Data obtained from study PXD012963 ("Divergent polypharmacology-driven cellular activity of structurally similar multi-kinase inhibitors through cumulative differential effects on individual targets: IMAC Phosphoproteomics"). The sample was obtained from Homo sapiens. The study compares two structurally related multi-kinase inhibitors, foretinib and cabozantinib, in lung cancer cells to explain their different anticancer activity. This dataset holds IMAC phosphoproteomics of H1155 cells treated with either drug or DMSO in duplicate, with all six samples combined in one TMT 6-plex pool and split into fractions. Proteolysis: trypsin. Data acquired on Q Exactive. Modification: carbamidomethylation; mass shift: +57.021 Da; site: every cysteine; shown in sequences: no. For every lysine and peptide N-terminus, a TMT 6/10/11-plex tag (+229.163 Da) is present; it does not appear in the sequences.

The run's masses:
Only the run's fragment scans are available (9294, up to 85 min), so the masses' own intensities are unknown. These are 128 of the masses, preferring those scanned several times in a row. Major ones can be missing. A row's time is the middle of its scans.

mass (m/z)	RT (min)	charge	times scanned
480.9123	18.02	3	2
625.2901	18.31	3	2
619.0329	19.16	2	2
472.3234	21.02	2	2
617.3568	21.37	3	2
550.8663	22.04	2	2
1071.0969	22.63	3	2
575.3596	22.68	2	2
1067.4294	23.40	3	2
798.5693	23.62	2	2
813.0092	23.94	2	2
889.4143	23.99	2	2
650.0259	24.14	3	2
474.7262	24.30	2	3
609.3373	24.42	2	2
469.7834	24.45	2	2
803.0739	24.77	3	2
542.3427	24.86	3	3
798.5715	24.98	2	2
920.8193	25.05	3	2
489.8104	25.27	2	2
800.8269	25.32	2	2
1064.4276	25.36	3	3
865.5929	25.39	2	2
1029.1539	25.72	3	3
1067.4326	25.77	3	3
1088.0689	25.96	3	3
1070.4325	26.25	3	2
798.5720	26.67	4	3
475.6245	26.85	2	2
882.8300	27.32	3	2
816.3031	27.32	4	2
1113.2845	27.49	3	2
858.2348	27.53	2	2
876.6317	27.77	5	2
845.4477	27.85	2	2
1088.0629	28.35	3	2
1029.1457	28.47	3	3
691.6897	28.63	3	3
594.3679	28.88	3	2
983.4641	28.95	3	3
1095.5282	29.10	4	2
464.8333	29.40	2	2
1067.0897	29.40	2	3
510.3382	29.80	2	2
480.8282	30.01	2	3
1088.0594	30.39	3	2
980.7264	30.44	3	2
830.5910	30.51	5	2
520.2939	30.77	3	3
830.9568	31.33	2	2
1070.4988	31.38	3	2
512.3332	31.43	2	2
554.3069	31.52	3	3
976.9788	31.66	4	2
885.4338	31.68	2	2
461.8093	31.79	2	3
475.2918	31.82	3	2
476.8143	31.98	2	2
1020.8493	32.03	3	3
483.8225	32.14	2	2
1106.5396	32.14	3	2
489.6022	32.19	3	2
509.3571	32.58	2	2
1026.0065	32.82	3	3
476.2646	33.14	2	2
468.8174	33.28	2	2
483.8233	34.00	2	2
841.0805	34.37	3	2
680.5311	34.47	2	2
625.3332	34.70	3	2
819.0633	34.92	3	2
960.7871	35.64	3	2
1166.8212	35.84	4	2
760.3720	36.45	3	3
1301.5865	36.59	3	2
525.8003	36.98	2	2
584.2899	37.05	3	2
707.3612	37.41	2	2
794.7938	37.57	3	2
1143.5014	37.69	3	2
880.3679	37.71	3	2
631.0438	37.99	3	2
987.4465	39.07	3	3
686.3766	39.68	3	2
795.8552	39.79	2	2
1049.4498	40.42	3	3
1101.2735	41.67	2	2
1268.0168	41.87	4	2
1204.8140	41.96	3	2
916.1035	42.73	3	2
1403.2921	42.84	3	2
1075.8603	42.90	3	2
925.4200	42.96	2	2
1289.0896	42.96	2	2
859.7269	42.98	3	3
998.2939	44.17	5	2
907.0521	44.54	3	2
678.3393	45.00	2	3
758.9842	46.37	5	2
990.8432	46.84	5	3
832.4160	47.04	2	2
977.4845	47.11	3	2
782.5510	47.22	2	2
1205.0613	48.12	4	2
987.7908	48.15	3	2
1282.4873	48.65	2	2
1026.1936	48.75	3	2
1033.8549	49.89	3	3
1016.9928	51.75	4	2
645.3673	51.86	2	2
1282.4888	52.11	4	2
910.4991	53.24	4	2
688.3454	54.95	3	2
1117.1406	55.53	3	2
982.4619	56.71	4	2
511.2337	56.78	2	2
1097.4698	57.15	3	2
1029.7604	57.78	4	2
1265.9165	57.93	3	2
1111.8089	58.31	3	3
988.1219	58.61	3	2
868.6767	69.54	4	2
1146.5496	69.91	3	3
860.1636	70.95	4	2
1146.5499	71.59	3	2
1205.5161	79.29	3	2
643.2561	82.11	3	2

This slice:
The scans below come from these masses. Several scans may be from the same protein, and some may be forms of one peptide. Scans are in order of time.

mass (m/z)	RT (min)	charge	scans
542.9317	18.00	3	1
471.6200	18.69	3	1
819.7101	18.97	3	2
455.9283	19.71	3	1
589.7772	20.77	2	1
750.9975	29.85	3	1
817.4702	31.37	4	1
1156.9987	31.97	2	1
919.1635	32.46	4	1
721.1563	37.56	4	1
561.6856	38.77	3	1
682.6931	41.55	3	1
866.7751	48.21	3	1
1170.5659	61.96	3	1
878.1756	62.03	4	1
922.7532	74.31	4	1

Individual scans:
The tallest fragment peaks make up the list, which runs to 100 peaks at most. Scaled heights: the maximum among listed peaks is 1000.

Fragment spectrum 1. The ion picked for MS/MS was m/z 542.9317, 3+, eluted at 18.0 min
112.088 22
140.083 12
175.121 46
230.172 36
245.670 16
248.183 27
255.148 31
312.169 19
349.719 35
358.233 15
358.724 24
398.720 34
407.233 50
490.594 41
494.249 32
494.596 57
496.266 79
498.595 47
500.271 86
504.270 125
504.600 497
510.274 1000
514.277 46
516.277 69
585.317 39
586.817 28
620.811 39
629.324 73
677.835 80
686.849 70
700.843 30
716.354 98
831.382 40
Assignments: 175.121 [y1+], 514.277 [y6+], 585.317 [y7+], 716.354 [y8+], 831.382 [y9+], 494.249 [y10++], 255.148 [y2-NH3+], 312.169 [y3-NH3+], 349.719 [b4-H3PO4++], 407.233 [b5-H3PO4++], 629.324 [b11-H3PO4++], 510.274 [prec-H3PO4+++], 112.088 [imm. R-NH3], 230.172 [cleaved tag]
Best match: RSS(ph)RDMAGGAGPR (50%) / RS(ph)SRDMAGGAGPR (45%)
Positional isomers that this scan does not fully resolve.
Protein: Kinesin light chain 2 (KLC2, Q9H0B6)

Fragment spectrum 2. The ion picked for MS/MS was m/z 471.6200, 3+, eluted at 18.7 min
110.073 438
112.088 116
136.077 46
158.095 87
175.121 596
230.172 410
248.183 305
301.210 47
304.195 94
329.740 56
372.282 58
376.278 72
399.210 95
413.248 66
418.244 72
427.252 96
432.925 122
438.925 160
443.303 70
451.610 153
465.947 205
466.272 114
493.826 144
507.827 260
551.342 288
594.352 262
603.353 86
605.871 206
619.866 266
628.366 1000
Assignments: 175.121 [y1+], 399.210 [y3+], 301.210 [b1+], 329.740 [b2++], 443.303 [b4++], 507.827 [b5++], 551.342 [b6++], 619.866 [b7++], 158.095 [y1-NH3+], 465.947 [prec-NH3+++], 110.073 [imm. H], 112.088 [imm. R-NH3], 230.172 [cleaved tag]
Best match: AKLNESHR (98%)
Protein: Spectrin alpha chain, non-erythrocytic 1 (SPTAN1, Q13813)

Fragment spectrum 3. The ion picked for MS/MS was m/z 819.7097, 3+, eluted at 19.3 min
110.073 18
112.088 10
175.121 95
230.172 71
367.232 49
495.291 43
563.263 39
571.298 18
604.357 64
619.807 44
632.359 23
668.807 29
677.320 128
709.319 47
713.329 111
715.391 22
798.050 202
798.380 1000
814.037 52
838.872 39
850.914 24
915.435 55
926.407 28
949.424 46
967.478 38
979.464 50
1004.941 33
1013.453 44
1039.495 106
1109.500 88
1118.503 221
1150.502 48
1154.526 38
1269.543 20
Assignments: 175.121 [y1+], 563.263 [y4+], 926.407 [y7+], 1039.495 [y8+], 1154.526 [y9+], 1269.543 [y10+], 713.329 [y11++], 367.232 [b1+], 495.291 [b2+], 709.319 [b9++], 715.391 [b4-CH4SO+], 967.478 [b6-CH4SO+], 604.357 [a3+], 798.050 [prec-CH4SO+++], 110.073 [imm. H], 112.088 [imm. R-NH3], 230.172 [cleaved tag], 798.380 [prec-CH4SO+++ 13C]
Best match: HQHM(ox)HDRDDLYAEQMER with an M+1 precursor (99%)
Protein: FACT complex subunit SPT16 (SUPT16H, Q9Y5B9)

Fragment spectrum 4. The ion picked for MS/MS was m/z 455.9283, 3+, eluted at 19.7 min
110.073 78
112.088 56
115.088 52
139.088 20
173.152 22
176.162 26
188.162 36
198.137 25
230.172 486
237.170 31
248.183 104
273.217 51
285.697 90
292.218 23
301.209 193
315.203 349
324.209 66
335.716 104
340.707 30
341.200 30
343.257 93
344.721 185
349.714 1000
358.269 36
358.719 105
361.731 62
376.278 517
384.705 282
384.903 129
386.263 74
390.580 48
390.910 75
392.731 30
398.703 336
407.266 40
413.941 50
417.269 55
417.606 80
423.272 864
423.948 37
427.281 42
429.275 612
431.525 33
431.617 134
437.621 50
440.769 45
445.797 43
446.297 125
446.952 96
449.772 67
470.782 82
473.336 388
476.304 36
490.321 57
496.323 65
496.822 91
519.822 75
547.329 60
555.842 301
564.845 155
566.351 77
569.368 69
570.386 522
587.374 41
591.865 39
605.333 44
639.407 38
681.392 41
Assignments: 376.278 [y1+], 473.336 [y2+], 237.170 [y2++], 570.386 [y3+], 285.697 [y3++], 386.263 [b2+], 315.203 [b4++], 398.703 [b5++], 639.407 [y4-H3PO4+], 349.714 [b5-H3PO4++], 358.269 [a2+], 423.272 [prec-H3PO4+++], 112.088 [imm. R-NH3], 230.172 [cleaved tag]
Best match: GVSRS(ph)PPK (90%)
Protein: Smad nuclear-interacting protein 1 (SNIP1, Q8TAD8)

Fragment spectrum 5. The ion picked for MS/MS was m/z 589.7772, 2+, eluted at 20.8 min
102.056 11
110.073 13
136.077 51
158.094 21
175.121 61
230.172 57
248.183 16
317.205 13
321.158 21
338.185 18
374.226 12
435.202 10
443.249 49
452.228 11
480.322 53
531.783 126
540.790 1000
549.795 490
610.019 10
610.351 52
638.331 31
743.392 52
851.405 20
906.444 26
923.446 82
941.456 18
Assignments: 175.121 [y1+], 338.185 [y2+], 452.228 [y3+], 638.331 [y5+], 317.205 [b1+], 374.226 [b2+], 158.094 [y1-NH3+], 321.158 [y2-NH3+], 435.202 [y3-NH3+], 443.249 [b3-H3PO4+], 743.392 [b6-H3PO4+], 540.790 [prec-H3PO4++], 136.077 [imm. Y], 230.172 [cleaved tag]
Best match: SGS(ph)VSNYR (98%)
Protein: 5'-AMP-activated protein kinase catalytic subunit alpha-1 (PRKAA1, Q13131)

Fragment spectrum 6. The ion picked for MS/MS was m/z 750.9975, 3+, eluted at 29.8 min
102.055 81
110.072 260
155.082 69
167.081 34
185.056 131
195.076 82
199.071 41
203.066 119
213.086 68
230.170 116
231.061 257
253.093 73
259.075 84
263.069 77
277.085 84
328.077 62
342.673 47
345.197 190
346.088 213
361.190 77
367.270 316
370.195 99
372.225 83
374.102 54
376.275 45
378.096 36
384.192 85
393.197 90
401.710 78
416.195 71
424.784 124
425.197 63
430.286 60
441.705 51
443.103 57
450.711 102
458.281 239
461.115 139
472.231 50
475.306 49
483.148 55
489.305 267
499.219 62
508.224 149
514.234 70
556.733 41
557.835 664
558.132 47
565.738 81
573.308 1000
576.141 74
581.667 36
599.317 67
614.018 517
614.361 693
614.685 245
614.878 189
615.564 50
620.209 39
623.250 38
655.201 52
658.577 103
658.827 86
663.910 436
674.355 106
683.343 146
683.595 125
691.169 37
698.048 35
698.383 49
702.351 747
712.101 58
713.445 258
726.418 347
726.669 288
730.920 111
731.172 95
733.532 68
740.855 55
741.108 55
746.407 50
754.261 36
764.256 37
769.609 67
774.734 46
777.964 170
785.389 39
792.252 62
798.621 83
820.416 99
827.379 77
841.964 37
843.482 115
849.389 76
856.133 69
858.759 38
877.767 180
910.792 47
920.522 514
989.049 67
Assignments: 376.275 [y1+], 785.389 [y4+], 393.197 [y4++], 450.711 [y5++], 508.224 [y6++], 345.197 [b1+], 384.192 [y4-H2O++], 441.705 [y5-H2O++], 499.219 [y6-H2O++]
Best match: DCLY(ph)EVFDDLES(ph)K (90%)
Protein: Protein FAM118B (FAM118B, Q9BPY3)

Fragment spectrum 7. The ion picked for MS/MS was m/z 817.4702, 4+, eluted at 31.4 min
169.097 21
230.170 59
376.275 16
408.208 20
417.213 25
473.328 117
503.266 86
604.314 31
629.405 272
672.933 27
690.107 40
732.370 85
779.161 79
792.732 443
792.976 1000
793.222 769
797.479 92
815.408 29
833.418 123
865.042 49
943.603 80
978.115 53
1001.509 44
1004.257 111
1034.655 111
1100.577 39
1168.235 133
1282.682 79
Assignments: 376.275 [y1+], 473.328 [y2+], 672.933 [y8++], 943.603 [y11++], 629.405 [y11+++], 503.266 [b3+], 604.314 [b4+], 732.370 [b5+], 833.418 [b6+], 1001.509 [b8+], 1100.577 [b9+], 978.115 [y12-H3PO4++], 1034.655 [y13-H3PO4++], 1168.235 [y16-H3PO4++], 815.408 [b6-H2O+], 1282.682 [b11-H3PO4+], 792.732 [prec-H3PO4++++], 169.097 [int PA], 230.170 [cleaved tag], 792.976 [prec-H3PO4++++ 13C], 793.222 [prec-H3PO4++++ 13C2]
Best match: GTDTQTPAVLS(ph)PSKTQATLKPK with an M+1 precursor (98%)
Protein: 28S rRNA (cytosine(4447)-C(5))-methyltransferase (NOP2, P46087)

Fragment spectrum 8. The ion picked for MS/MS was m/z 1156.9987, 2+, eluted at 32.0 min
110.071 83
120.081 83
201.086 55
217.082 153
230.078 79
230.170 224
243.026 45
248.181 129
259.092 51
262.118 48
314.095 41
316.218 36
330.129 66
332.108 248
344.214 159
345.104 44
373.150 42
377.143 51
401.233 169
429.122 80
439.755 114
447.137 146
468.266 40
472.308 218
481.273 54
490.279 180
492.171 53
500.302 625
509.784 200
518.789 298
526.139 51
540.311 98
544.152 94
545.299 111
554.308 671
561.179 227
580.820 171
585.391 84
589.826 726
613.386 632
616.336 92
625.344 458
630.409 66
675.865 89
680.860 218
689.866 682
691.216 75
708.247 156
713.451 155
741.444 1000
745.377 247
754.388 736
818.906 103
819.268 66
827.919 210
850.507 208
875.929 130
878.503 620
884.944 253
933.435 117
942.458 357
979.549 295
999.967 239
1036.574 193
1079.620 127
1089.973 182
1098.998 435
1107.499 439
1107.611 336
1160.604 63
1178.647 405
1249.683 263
Assignments: 344.214 [b1+], 401.233 [b2+], 500.302 [b3+], 613.386 [b4+], 741.444 [b5+], 878.503 [b6+], 979.549 [b7+], 1036.574 [b8+], 1107.611 [b9+], 554.308 [b9++], 1178.647 [b10+], 589.826 [b10++], 1249.683 [b11+], 625.344 [b11++], 689.866 [b12++], 754.388 [b13++], 827.919 [b14++], 884.944 [b15++], 942.458 [b16++], 999.967 [b17++], 217.082 [y2-H3PO4+], 332.108 [y3-H3PO4+], 447.137 [y4-H3PO4+], 561.179 [y5-H3PO4+], 708.247 [y6-H3PO4+], 545.299 [b9-H2O++], 580.820 [b10-H2O++], 616.336 [b11-H2O++], 680.860 [b12-H2O++], 745.377 [b13-H2O++], 316.218 [a1+], 472.308 [a3+], 585.391 [a4+], 713.451 [a5+], 850.507 [a6+], 1079.620 [a9+], 201.086 [int AE], 230.078 [int ND], 259.092 [int EE], 262.118 [int FN], 330.129 [int AEE], 345.104 [int NDD], 377.143 [int FND], 492.171 [int FNDD], 110.071 [imm. H], 120.081 [imm. F], 230.170 [cleaved tag]
Best match: NGVIQHTGAAAEEFNDDT(ph)D (99%)
Protein: E3 ubiquitin-protein ligase RNF139 (RNF139, Q8WU17)

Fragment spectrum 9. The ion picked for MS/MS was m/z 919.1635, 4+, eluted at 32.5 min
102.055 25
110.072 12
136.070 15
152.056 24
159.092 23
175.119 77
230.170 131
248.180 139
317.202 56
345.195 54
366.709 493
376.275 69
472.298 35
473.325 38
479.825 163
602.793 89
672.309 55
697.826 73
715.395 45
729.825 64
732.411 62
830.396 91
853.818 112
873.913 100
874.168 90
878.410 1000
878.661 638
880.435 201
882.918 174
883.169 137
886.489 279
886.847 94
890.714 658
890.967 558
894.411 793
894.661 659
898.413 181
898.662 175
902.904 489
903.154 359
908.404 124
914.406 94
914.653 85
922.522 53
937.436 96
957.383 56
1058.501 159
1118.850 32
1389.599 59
Assignments: 175.119 [y1+], 732.411 [y7+], 366.709 [y7++], 602.793 [y11++], 830.396 [y16++], 937.436 [y18++], 1058.501 [y20++], 345.195 [b1+], 957.383 [b16++], 715.395 [y7-NH3+], 672.309 [b12-H3PO4++], 729.825 [b13-H3PO4++], 908.404 [b16-H3PO4++], 317.202 [a1+], 914.406 [prec-NH3++++], 102.055 [imm. E], 159.092 [imm. W], 230.170 [cleaved tag], 914.653 [prec-NH3++++ 13C]
Best match: DM(ox)AGGAGPRS(ph)ESDLEDVGPTAEWNGDGSGSLRR with an M+2 precursor (50%) / DM(ox)AGGAGPRSES(ph)DLEDVGPTAEWNGDGSGSLRR with an M+2 precursor (35%)
Positional isomers that this scan does not fully resolve.
Protein: Kinesin light chain 2 (KLC2, Q9H0B6)

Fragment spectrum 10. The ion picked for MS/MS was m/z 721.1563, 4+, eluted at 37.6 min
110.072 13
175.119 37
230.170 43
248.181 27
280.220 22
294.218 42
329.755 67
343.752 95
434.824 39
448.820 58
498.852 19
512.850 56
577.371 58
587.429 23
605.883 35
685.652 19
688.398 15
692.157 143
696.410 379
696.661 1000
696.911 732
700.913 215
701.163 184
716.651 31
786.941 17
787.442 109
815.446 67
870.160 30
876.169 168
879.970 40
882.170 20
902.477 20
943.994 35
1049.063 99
Assignments: 175.119 [y1+], 787.442 [y7+], 902.477 [y8+], 587.429 [b1+], 294.218 [b1++], 343.752 [b2++], 448.820 [b4++], 512.850 [b5++], 577.371 [b6++], 605.883 [b7++], 786.941 [y12-H3PO4++], 815.446 [y13-H3PO4++], 879.970 [y14-H3PO4++], 943.994 [y15-H3PO4++], 1049.063 [y17-H3PO4++], 696.410 [prec-H3PO4++++], 716.651 [prec-NH3++++], 230.170 [cleaved tag], 696.661 [prec-H3PO4++++ 13C], 696.911 [prec-H3PO4++++ 13C2]
Best match: KVPLQEGPKS(ph)FDGNTLLNR with an M+1 precursor (99%)
Protein: Tyrosine-protein phosphatase non-receptor type 12 (PTPN12, Q05209)

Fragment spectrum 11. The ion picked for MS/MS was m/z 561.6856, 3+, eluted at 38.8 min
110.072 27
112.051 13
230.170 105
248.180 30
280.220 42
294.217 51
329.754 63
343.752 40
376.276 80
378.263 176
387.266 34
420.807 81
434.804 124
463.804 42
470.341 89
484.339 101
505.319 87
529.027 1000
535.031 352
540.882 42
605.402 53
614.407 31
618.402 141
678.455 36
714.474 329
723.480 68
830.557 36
Assignments: 376.276 [y1+], 505.319 [y2+], 618.402 [y3+], 830.557 [y5+], 294.217 [b1++], 343.752 [b2++], 378.263 [b3-H3PO4++], 434.804 [b4-H3PO4++], 484.339 [b5-H3PO4++], 540.882 [b6-H3PO4++], 605.402 [b7-H3PO4++], 529.027 [prec-H3PO4+++], 230.170 [cleaved tag]
Best match: KVS(ph)LVLEK (99%)
Protein: Cingulin (CGN, Q9P2M7)

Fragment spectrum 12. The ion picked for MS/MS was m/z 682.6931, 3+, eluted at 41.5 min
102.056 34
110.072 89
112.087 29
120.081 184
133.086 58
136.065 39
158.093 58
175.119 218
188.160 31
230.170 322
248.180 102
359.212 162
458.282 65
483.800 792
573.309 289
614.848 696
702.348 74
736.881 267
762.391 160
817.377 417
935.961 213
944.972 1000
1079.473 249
Assignments: 175.119 [y1+], 483.800 [y6++], 614.848 [y8++], 736.881 [y10++], 359.212 [b1+], 458.282 [b2+], 573.309 [b3+], 702.348 [b4+], 817.377 [b5+], 1079.473 [b7+], 762.391 [b9++], 158.093 [y1-NH3+], 102.056 [imm. E], 112.087 [imm. R-NH3], 120.081 [imm. F], 230.170 [cleaved tag]
Best match: EVDEDFDSKLSFR with an M+1 precursor (99%)
Protein: EF-hand domain-containing protein D2 (EFHD2, Q96C19)

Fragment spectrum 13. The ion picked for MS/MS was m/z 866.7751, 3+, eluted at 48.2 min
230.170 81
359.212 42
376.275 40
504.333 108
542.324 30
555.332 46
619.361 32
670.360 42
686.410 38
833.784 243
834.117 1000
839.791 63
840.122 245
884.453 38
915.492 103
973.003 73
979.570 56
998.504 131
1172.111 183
Assignments: 376.275 [y1+], 504.333 [y2+], 619.361 [y3+], 686.410 [y9++], 915.492 [y13++], 973.003 [y14++], 359.212 [b1+], 555.332 [b3-H3PO4+], 670.360 [b4-H3PO4+], 884.453 [b13-H3PO4++], 998.504 [b15-H3PO4++], 833.784 [prec-H3PO4+++], 230.170 [cleaved tag], 834.117 [prec-H3PO4+++ 13C]
Best match: ELT(ph)DEEAERLQLEIDQK with an M+1 precursor (99%)
Protein: Nuclear migration protein nudC (NUDC, Q9Y266)

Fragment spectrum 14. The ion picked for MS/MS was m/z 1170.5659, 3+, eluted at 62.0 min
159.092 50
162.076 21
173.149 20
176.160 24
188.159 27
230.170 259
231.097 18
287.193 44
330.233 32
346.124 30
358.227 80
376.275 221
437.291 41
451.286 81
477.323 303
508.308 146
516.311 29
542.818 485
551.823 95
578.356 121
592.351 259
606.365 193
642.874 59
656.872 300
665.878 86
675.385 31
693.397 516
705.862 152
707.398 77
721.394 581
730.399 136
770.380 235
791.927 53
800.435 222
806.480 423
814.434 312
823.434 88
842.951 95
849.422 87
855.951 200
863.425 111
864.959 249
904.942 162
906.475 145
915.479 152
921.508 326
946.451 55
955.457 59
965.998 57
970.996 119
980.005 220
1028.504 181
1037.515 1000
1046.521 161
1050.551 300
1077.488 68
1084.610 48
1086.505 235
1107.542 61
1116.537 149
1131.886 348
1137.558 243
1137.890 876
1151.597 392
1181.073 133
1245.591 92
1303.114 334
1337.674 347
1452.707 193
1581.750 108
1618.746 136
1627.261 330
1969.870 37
Assignments: 376.275 [y1+], 477.323 [y2+], 606.365 [y3+], 693.397 [y4+], 806.480 [y5+], 921.508 [y6+], 1050.551 [y7+], 1151.597 [y8+], 1337.674 [y9+], 1452.707 [y10+], 1581.750 [y11+], 287.193 [b1+], 358.227 [b2+], 451.286 [b4++], 508.308 [b5++], 705.862 [b8++], 770.380 [b9++], 863.425 [b10++], 1086.505 [b14++], 675.385 [y4-H2O+], 542.818 [b6-H3PO4++], 592.351 [b7-H3PO4++], 656.872 [b8-H3PO4++], 721.394 [b9-H3PO4++], 814.434 [b10-H3PO4++], 864.959 [b11-H3PO4++], 904.942 [b11-H2O++], 915.479 [b12-H3PO4++], 955.457 [b12-H2O++], 980.005 [b13-H3PO4++], 1037.515 [b14-H3PO4++], 1181.073 [b16-H3PO4++], 1245.591 [b17-H3PO4++], 1303.114 [b18-H3PO4++], 330.233 [a2+], 516.311 [a3+], 231.097 [int TE], 346.124 [int TED], 159.092 [imm. W], 230.170 [cleaved tag]
Best match: GAWKNS(ph)VEEWTTEDWTEDLSETK with an M+1 precursor (99%)
Protein: Ubiquitin-associated protein 2 (UBAP2, Q5T6F2)

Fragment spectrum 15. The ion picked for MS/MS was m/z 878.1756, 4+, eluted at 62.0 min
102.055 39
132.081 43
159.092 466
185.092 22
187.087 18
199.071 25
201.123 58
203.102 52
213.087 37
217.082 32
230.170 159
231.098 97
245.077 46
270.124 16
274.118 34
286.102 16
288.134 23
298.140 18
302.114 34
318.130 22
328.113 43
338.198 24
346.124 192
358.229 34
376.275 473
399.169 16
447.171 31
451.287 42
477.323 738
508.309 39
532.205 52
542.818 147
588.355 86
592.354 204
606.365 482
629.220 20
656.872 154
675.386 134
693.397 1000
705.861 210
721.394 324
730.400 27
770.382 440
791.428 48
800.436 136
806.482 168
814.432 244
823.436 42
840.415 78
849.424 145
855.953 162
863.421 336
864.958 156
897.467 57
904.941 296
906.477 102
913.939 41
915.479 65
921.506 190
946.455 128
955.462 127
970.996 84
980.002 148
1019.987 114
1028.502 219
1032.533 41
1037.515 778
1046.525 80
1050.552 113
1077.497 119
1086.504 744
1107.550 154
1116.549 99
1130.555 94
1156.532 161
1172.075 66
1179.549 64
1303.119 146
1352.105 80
Assignments: 376.275 [y1+], 477.323 [y2+], 606.365 [y3+], 693.397 [y4+], 806.482 [y5+], 921.506 [y6+], 1050.552 [y7+], 358.229 [b2+], 451.287 [b4++], 508.309 [b5++], 705.861 [b8++], 770.382 [b9++], 863.421 [b10++], 913.939 [b11++], 1086.504 [b14++], 1179.549 [b15++], 1352.105 [b18++], 588.355 [y3-H2O+], 675.386 [y4-H2O+], 338.198 [y4-H2O++], 1032.533 [y7-H2O+], 542.818 [b6-H3PO4++], 592.354 [b7-H3PO4++], 656.872 [b8-H3PO4++], 721.394 [b9-H3PO4++], 814.432 [b10-H3PO4++], 864.958 [b11-H3PO4++], 904.941 [b11-H2O++], 915.479 [b12-H3PO4++], 955.462 [b12-H2O++], 980.002 [b13-H3PO4++], 1019.987 [b13-H2O++], 1037.515 [b14-H3PO4++], 1077.497 [b14-H2O++], 1130.555 [b15-H3PO4++], 1303.119 [b18-H3PO4++], 185.092 [int TT-H2O], 199.071 [int SE-H2O], 201.123 [int LS], 203.102 [int TT], 213.087 [int TE-H2O], 217.082 [int SE], 231.098 [int TE], 245.077 [int ED], 270.124 [int WT-H2O], 274.118 [int DW-CO], 288.134 [int WT], 302.114 [int DW], 318.130 [int SET], 328.113 [int TED-H2O], 346.124 [int TED], 447.171 [int TTED], 532.205 [int TEDW], 102.055 [imm. E], 159.092 [imm. W], 230.170 [cleaved tag]
Best match: GAWKNS(ph)VEEWTTEDWTEDLSETK with an M+1 precursor (99%)
Protein: Ubiquitin-associated protein 2 (UBAP2, Q5T6F2)

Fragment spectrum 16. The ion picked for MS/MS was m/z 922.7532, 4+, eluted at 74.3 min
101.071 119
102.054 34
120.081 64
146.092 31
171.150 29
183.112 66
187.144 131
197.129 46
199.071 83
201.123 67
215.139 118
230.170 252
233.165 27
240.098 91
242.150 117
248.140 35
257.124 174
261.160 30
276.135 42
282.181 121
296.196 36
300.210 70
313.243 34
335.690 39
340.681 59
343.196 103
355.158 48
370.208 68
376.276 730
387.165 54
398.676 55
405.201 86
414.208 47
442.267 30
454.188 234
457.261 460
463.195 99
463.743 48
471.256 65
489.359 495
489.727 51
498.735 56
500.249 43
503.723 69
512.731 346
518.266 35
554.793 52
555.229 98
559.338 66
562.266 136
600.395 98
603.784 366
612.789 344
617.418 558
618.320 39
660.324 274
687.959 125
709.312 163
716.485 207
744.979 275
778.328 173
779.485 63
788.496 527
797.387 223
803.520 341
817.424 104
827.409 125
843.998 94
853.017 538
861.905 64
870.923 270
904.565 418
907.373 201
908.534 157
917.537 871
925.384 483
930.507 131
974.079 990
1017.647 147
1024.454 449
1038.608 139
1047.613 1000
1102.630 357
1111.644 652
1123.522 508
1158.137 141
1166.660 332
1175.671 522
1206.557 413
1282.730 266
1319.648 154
Assignments: 376.276 [y1+], 489.359 [y2+], 617.418 [y3+], 716.485 [y4+], 803.520 [y5+], 904.565 [y6+], 1017.647 [y7+], 687.959 [y8++], 744.979 [y9++], 788.496 [y10++], 853.017 [y11++], 917.537 [y12++], 974.079 [y13++], 1047.613 [y14++], 1111.644 [y15++], 1175.671 [y16++], 1282.730 [y18++], 709.312 [b5+], 925.384 [b7+], 1024.454 [b8+], 1123.522 [b9+], 600.395 [y3-NH3+], 779.485 [y10-H2O++], 908.534 [y12-H2O++], 1038.608 [y14-H2O++], 1102.630 [y15-H2O++], 1166.660 [y16-H2O++], 457.261 [b3-H3PO4+], 778.328 [b6-H2O+], 827.409 [b7-H3PO4+], 907.373 [b7-H2O+], 1206.557 [b10-H2O+], 1319.648 [b11-H2O+], 183.112 [int VT-H2O], 187.144 [int TL-CO], 197.129 [int TL-H2O], 201.123 [int VT], 215.139 [int TL], 233.165 [int FL-CO], 242.150 [int LQ], 248.140 [int QF-CO], 257.124 [int QQ], 261.160 [int FL], 276.135 [int QF], 343.196 [int TLQ], 370.208 [int LQQ], 442.267 [int VTLQ], 471.256 [int TLQQ], 559.338 [int SNK], 101.071 [imm. Q], 102.054 [imm. E], 120.081 [imm. F], 230.170 [cleaved tag]
Best match: TGS(ph)PGSEVVTLQQFLEESNKLTSVQIK with an M+1 precursor (90%) / T(ph)GSPGSEVVTLQQFLEESNKLTSVQIK with an M+1 precursor (5%)
Positional isomers that this scan does not fully resolve.
Protein: Girdin (CCDC88A, Q3V6T2)

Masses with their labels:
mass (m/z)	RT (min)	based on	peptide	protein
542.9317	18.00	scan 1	RSS(ph)RDMAGGAGPR (site uncertain)	KLC2
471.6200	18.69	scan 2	AKLNESHR	SPTAN1
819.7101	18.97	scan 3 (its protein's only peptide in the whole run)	HQHM(ox)HDRDDLYAEQMER with an M+1 precursor	SUPT16H (rests on one peptide)
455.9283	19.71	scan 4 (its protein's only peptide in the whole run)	GVSRS(ph)PPK	SNIP1 (rests on one peptide)
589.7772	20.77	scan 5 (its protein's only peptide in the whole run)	SGS(ph)VSNYR	PRKAA1 (rests on one peptide)
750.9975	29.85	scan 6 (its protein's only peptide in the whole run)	DCLY(ph)EVFDDLES(ph)K	FAM118B (rests on one peptide)
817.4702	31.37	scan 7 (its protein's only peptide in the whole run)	GTDTQTPAVLS(ph)PSKTQATLKPK with an M+1 precursor	NOP2 (rests on one peptide)
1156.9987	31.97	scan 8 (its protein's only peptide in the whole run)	NGVIQHTGAAAEEFNDDT(ph)D	RNF139 (rests on one peptide)
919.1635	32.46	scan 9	DM(ox)AGGAGPRS(ph)ESDLEDVGPTAEWNGDGSGSLRR with an M+2 precursor (site uncertain)	KLC2
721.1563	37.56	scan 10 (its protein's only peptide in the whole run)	KVPLQEGPKS(ph)FDGNTLLNR with an M+1 precursor	PTPN12 (rests on one peptide)
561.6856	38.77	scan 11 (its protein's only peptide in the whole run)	KVS(ph)LVLEK	CGN (rests on one peptide)
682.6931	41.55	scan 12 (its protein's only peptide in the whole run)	EVDEDFDSKLSFR with an M+1 precursor	EFHD2 (rests on one peptide)
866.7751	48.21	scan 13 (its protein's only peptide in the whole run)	ELT(ph)DEEAERLQLEIDQK with an M+1 precursor	NUDC (rests on one peptide)
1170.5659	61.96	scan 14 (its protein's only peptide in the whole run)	GAWKNS(ph)VEEWTTEDWTEDLSETK with an M+1 precursor	UBAP2 (rests on one peptide)
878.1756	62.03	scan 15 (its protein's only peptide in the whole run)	GAWKNS(ph)VEEWTTEDWTEDLSETK with an M+1 precursor	UBAP2 (rests on one peptide)
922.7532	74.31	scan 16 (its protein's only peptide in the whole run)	TGS(ph)PGSEVVTLQQFLEESNKLTSVQIK with an M+1 precursor (site uncertain)	CCDC88A (rests on one peptide)

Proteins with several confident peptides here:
- Scans 1 and 9: 2 peptides of Kinesin light chain 2 (KLC2, Q9H0B6). These scans cover residues 506-542 of its 622 residues.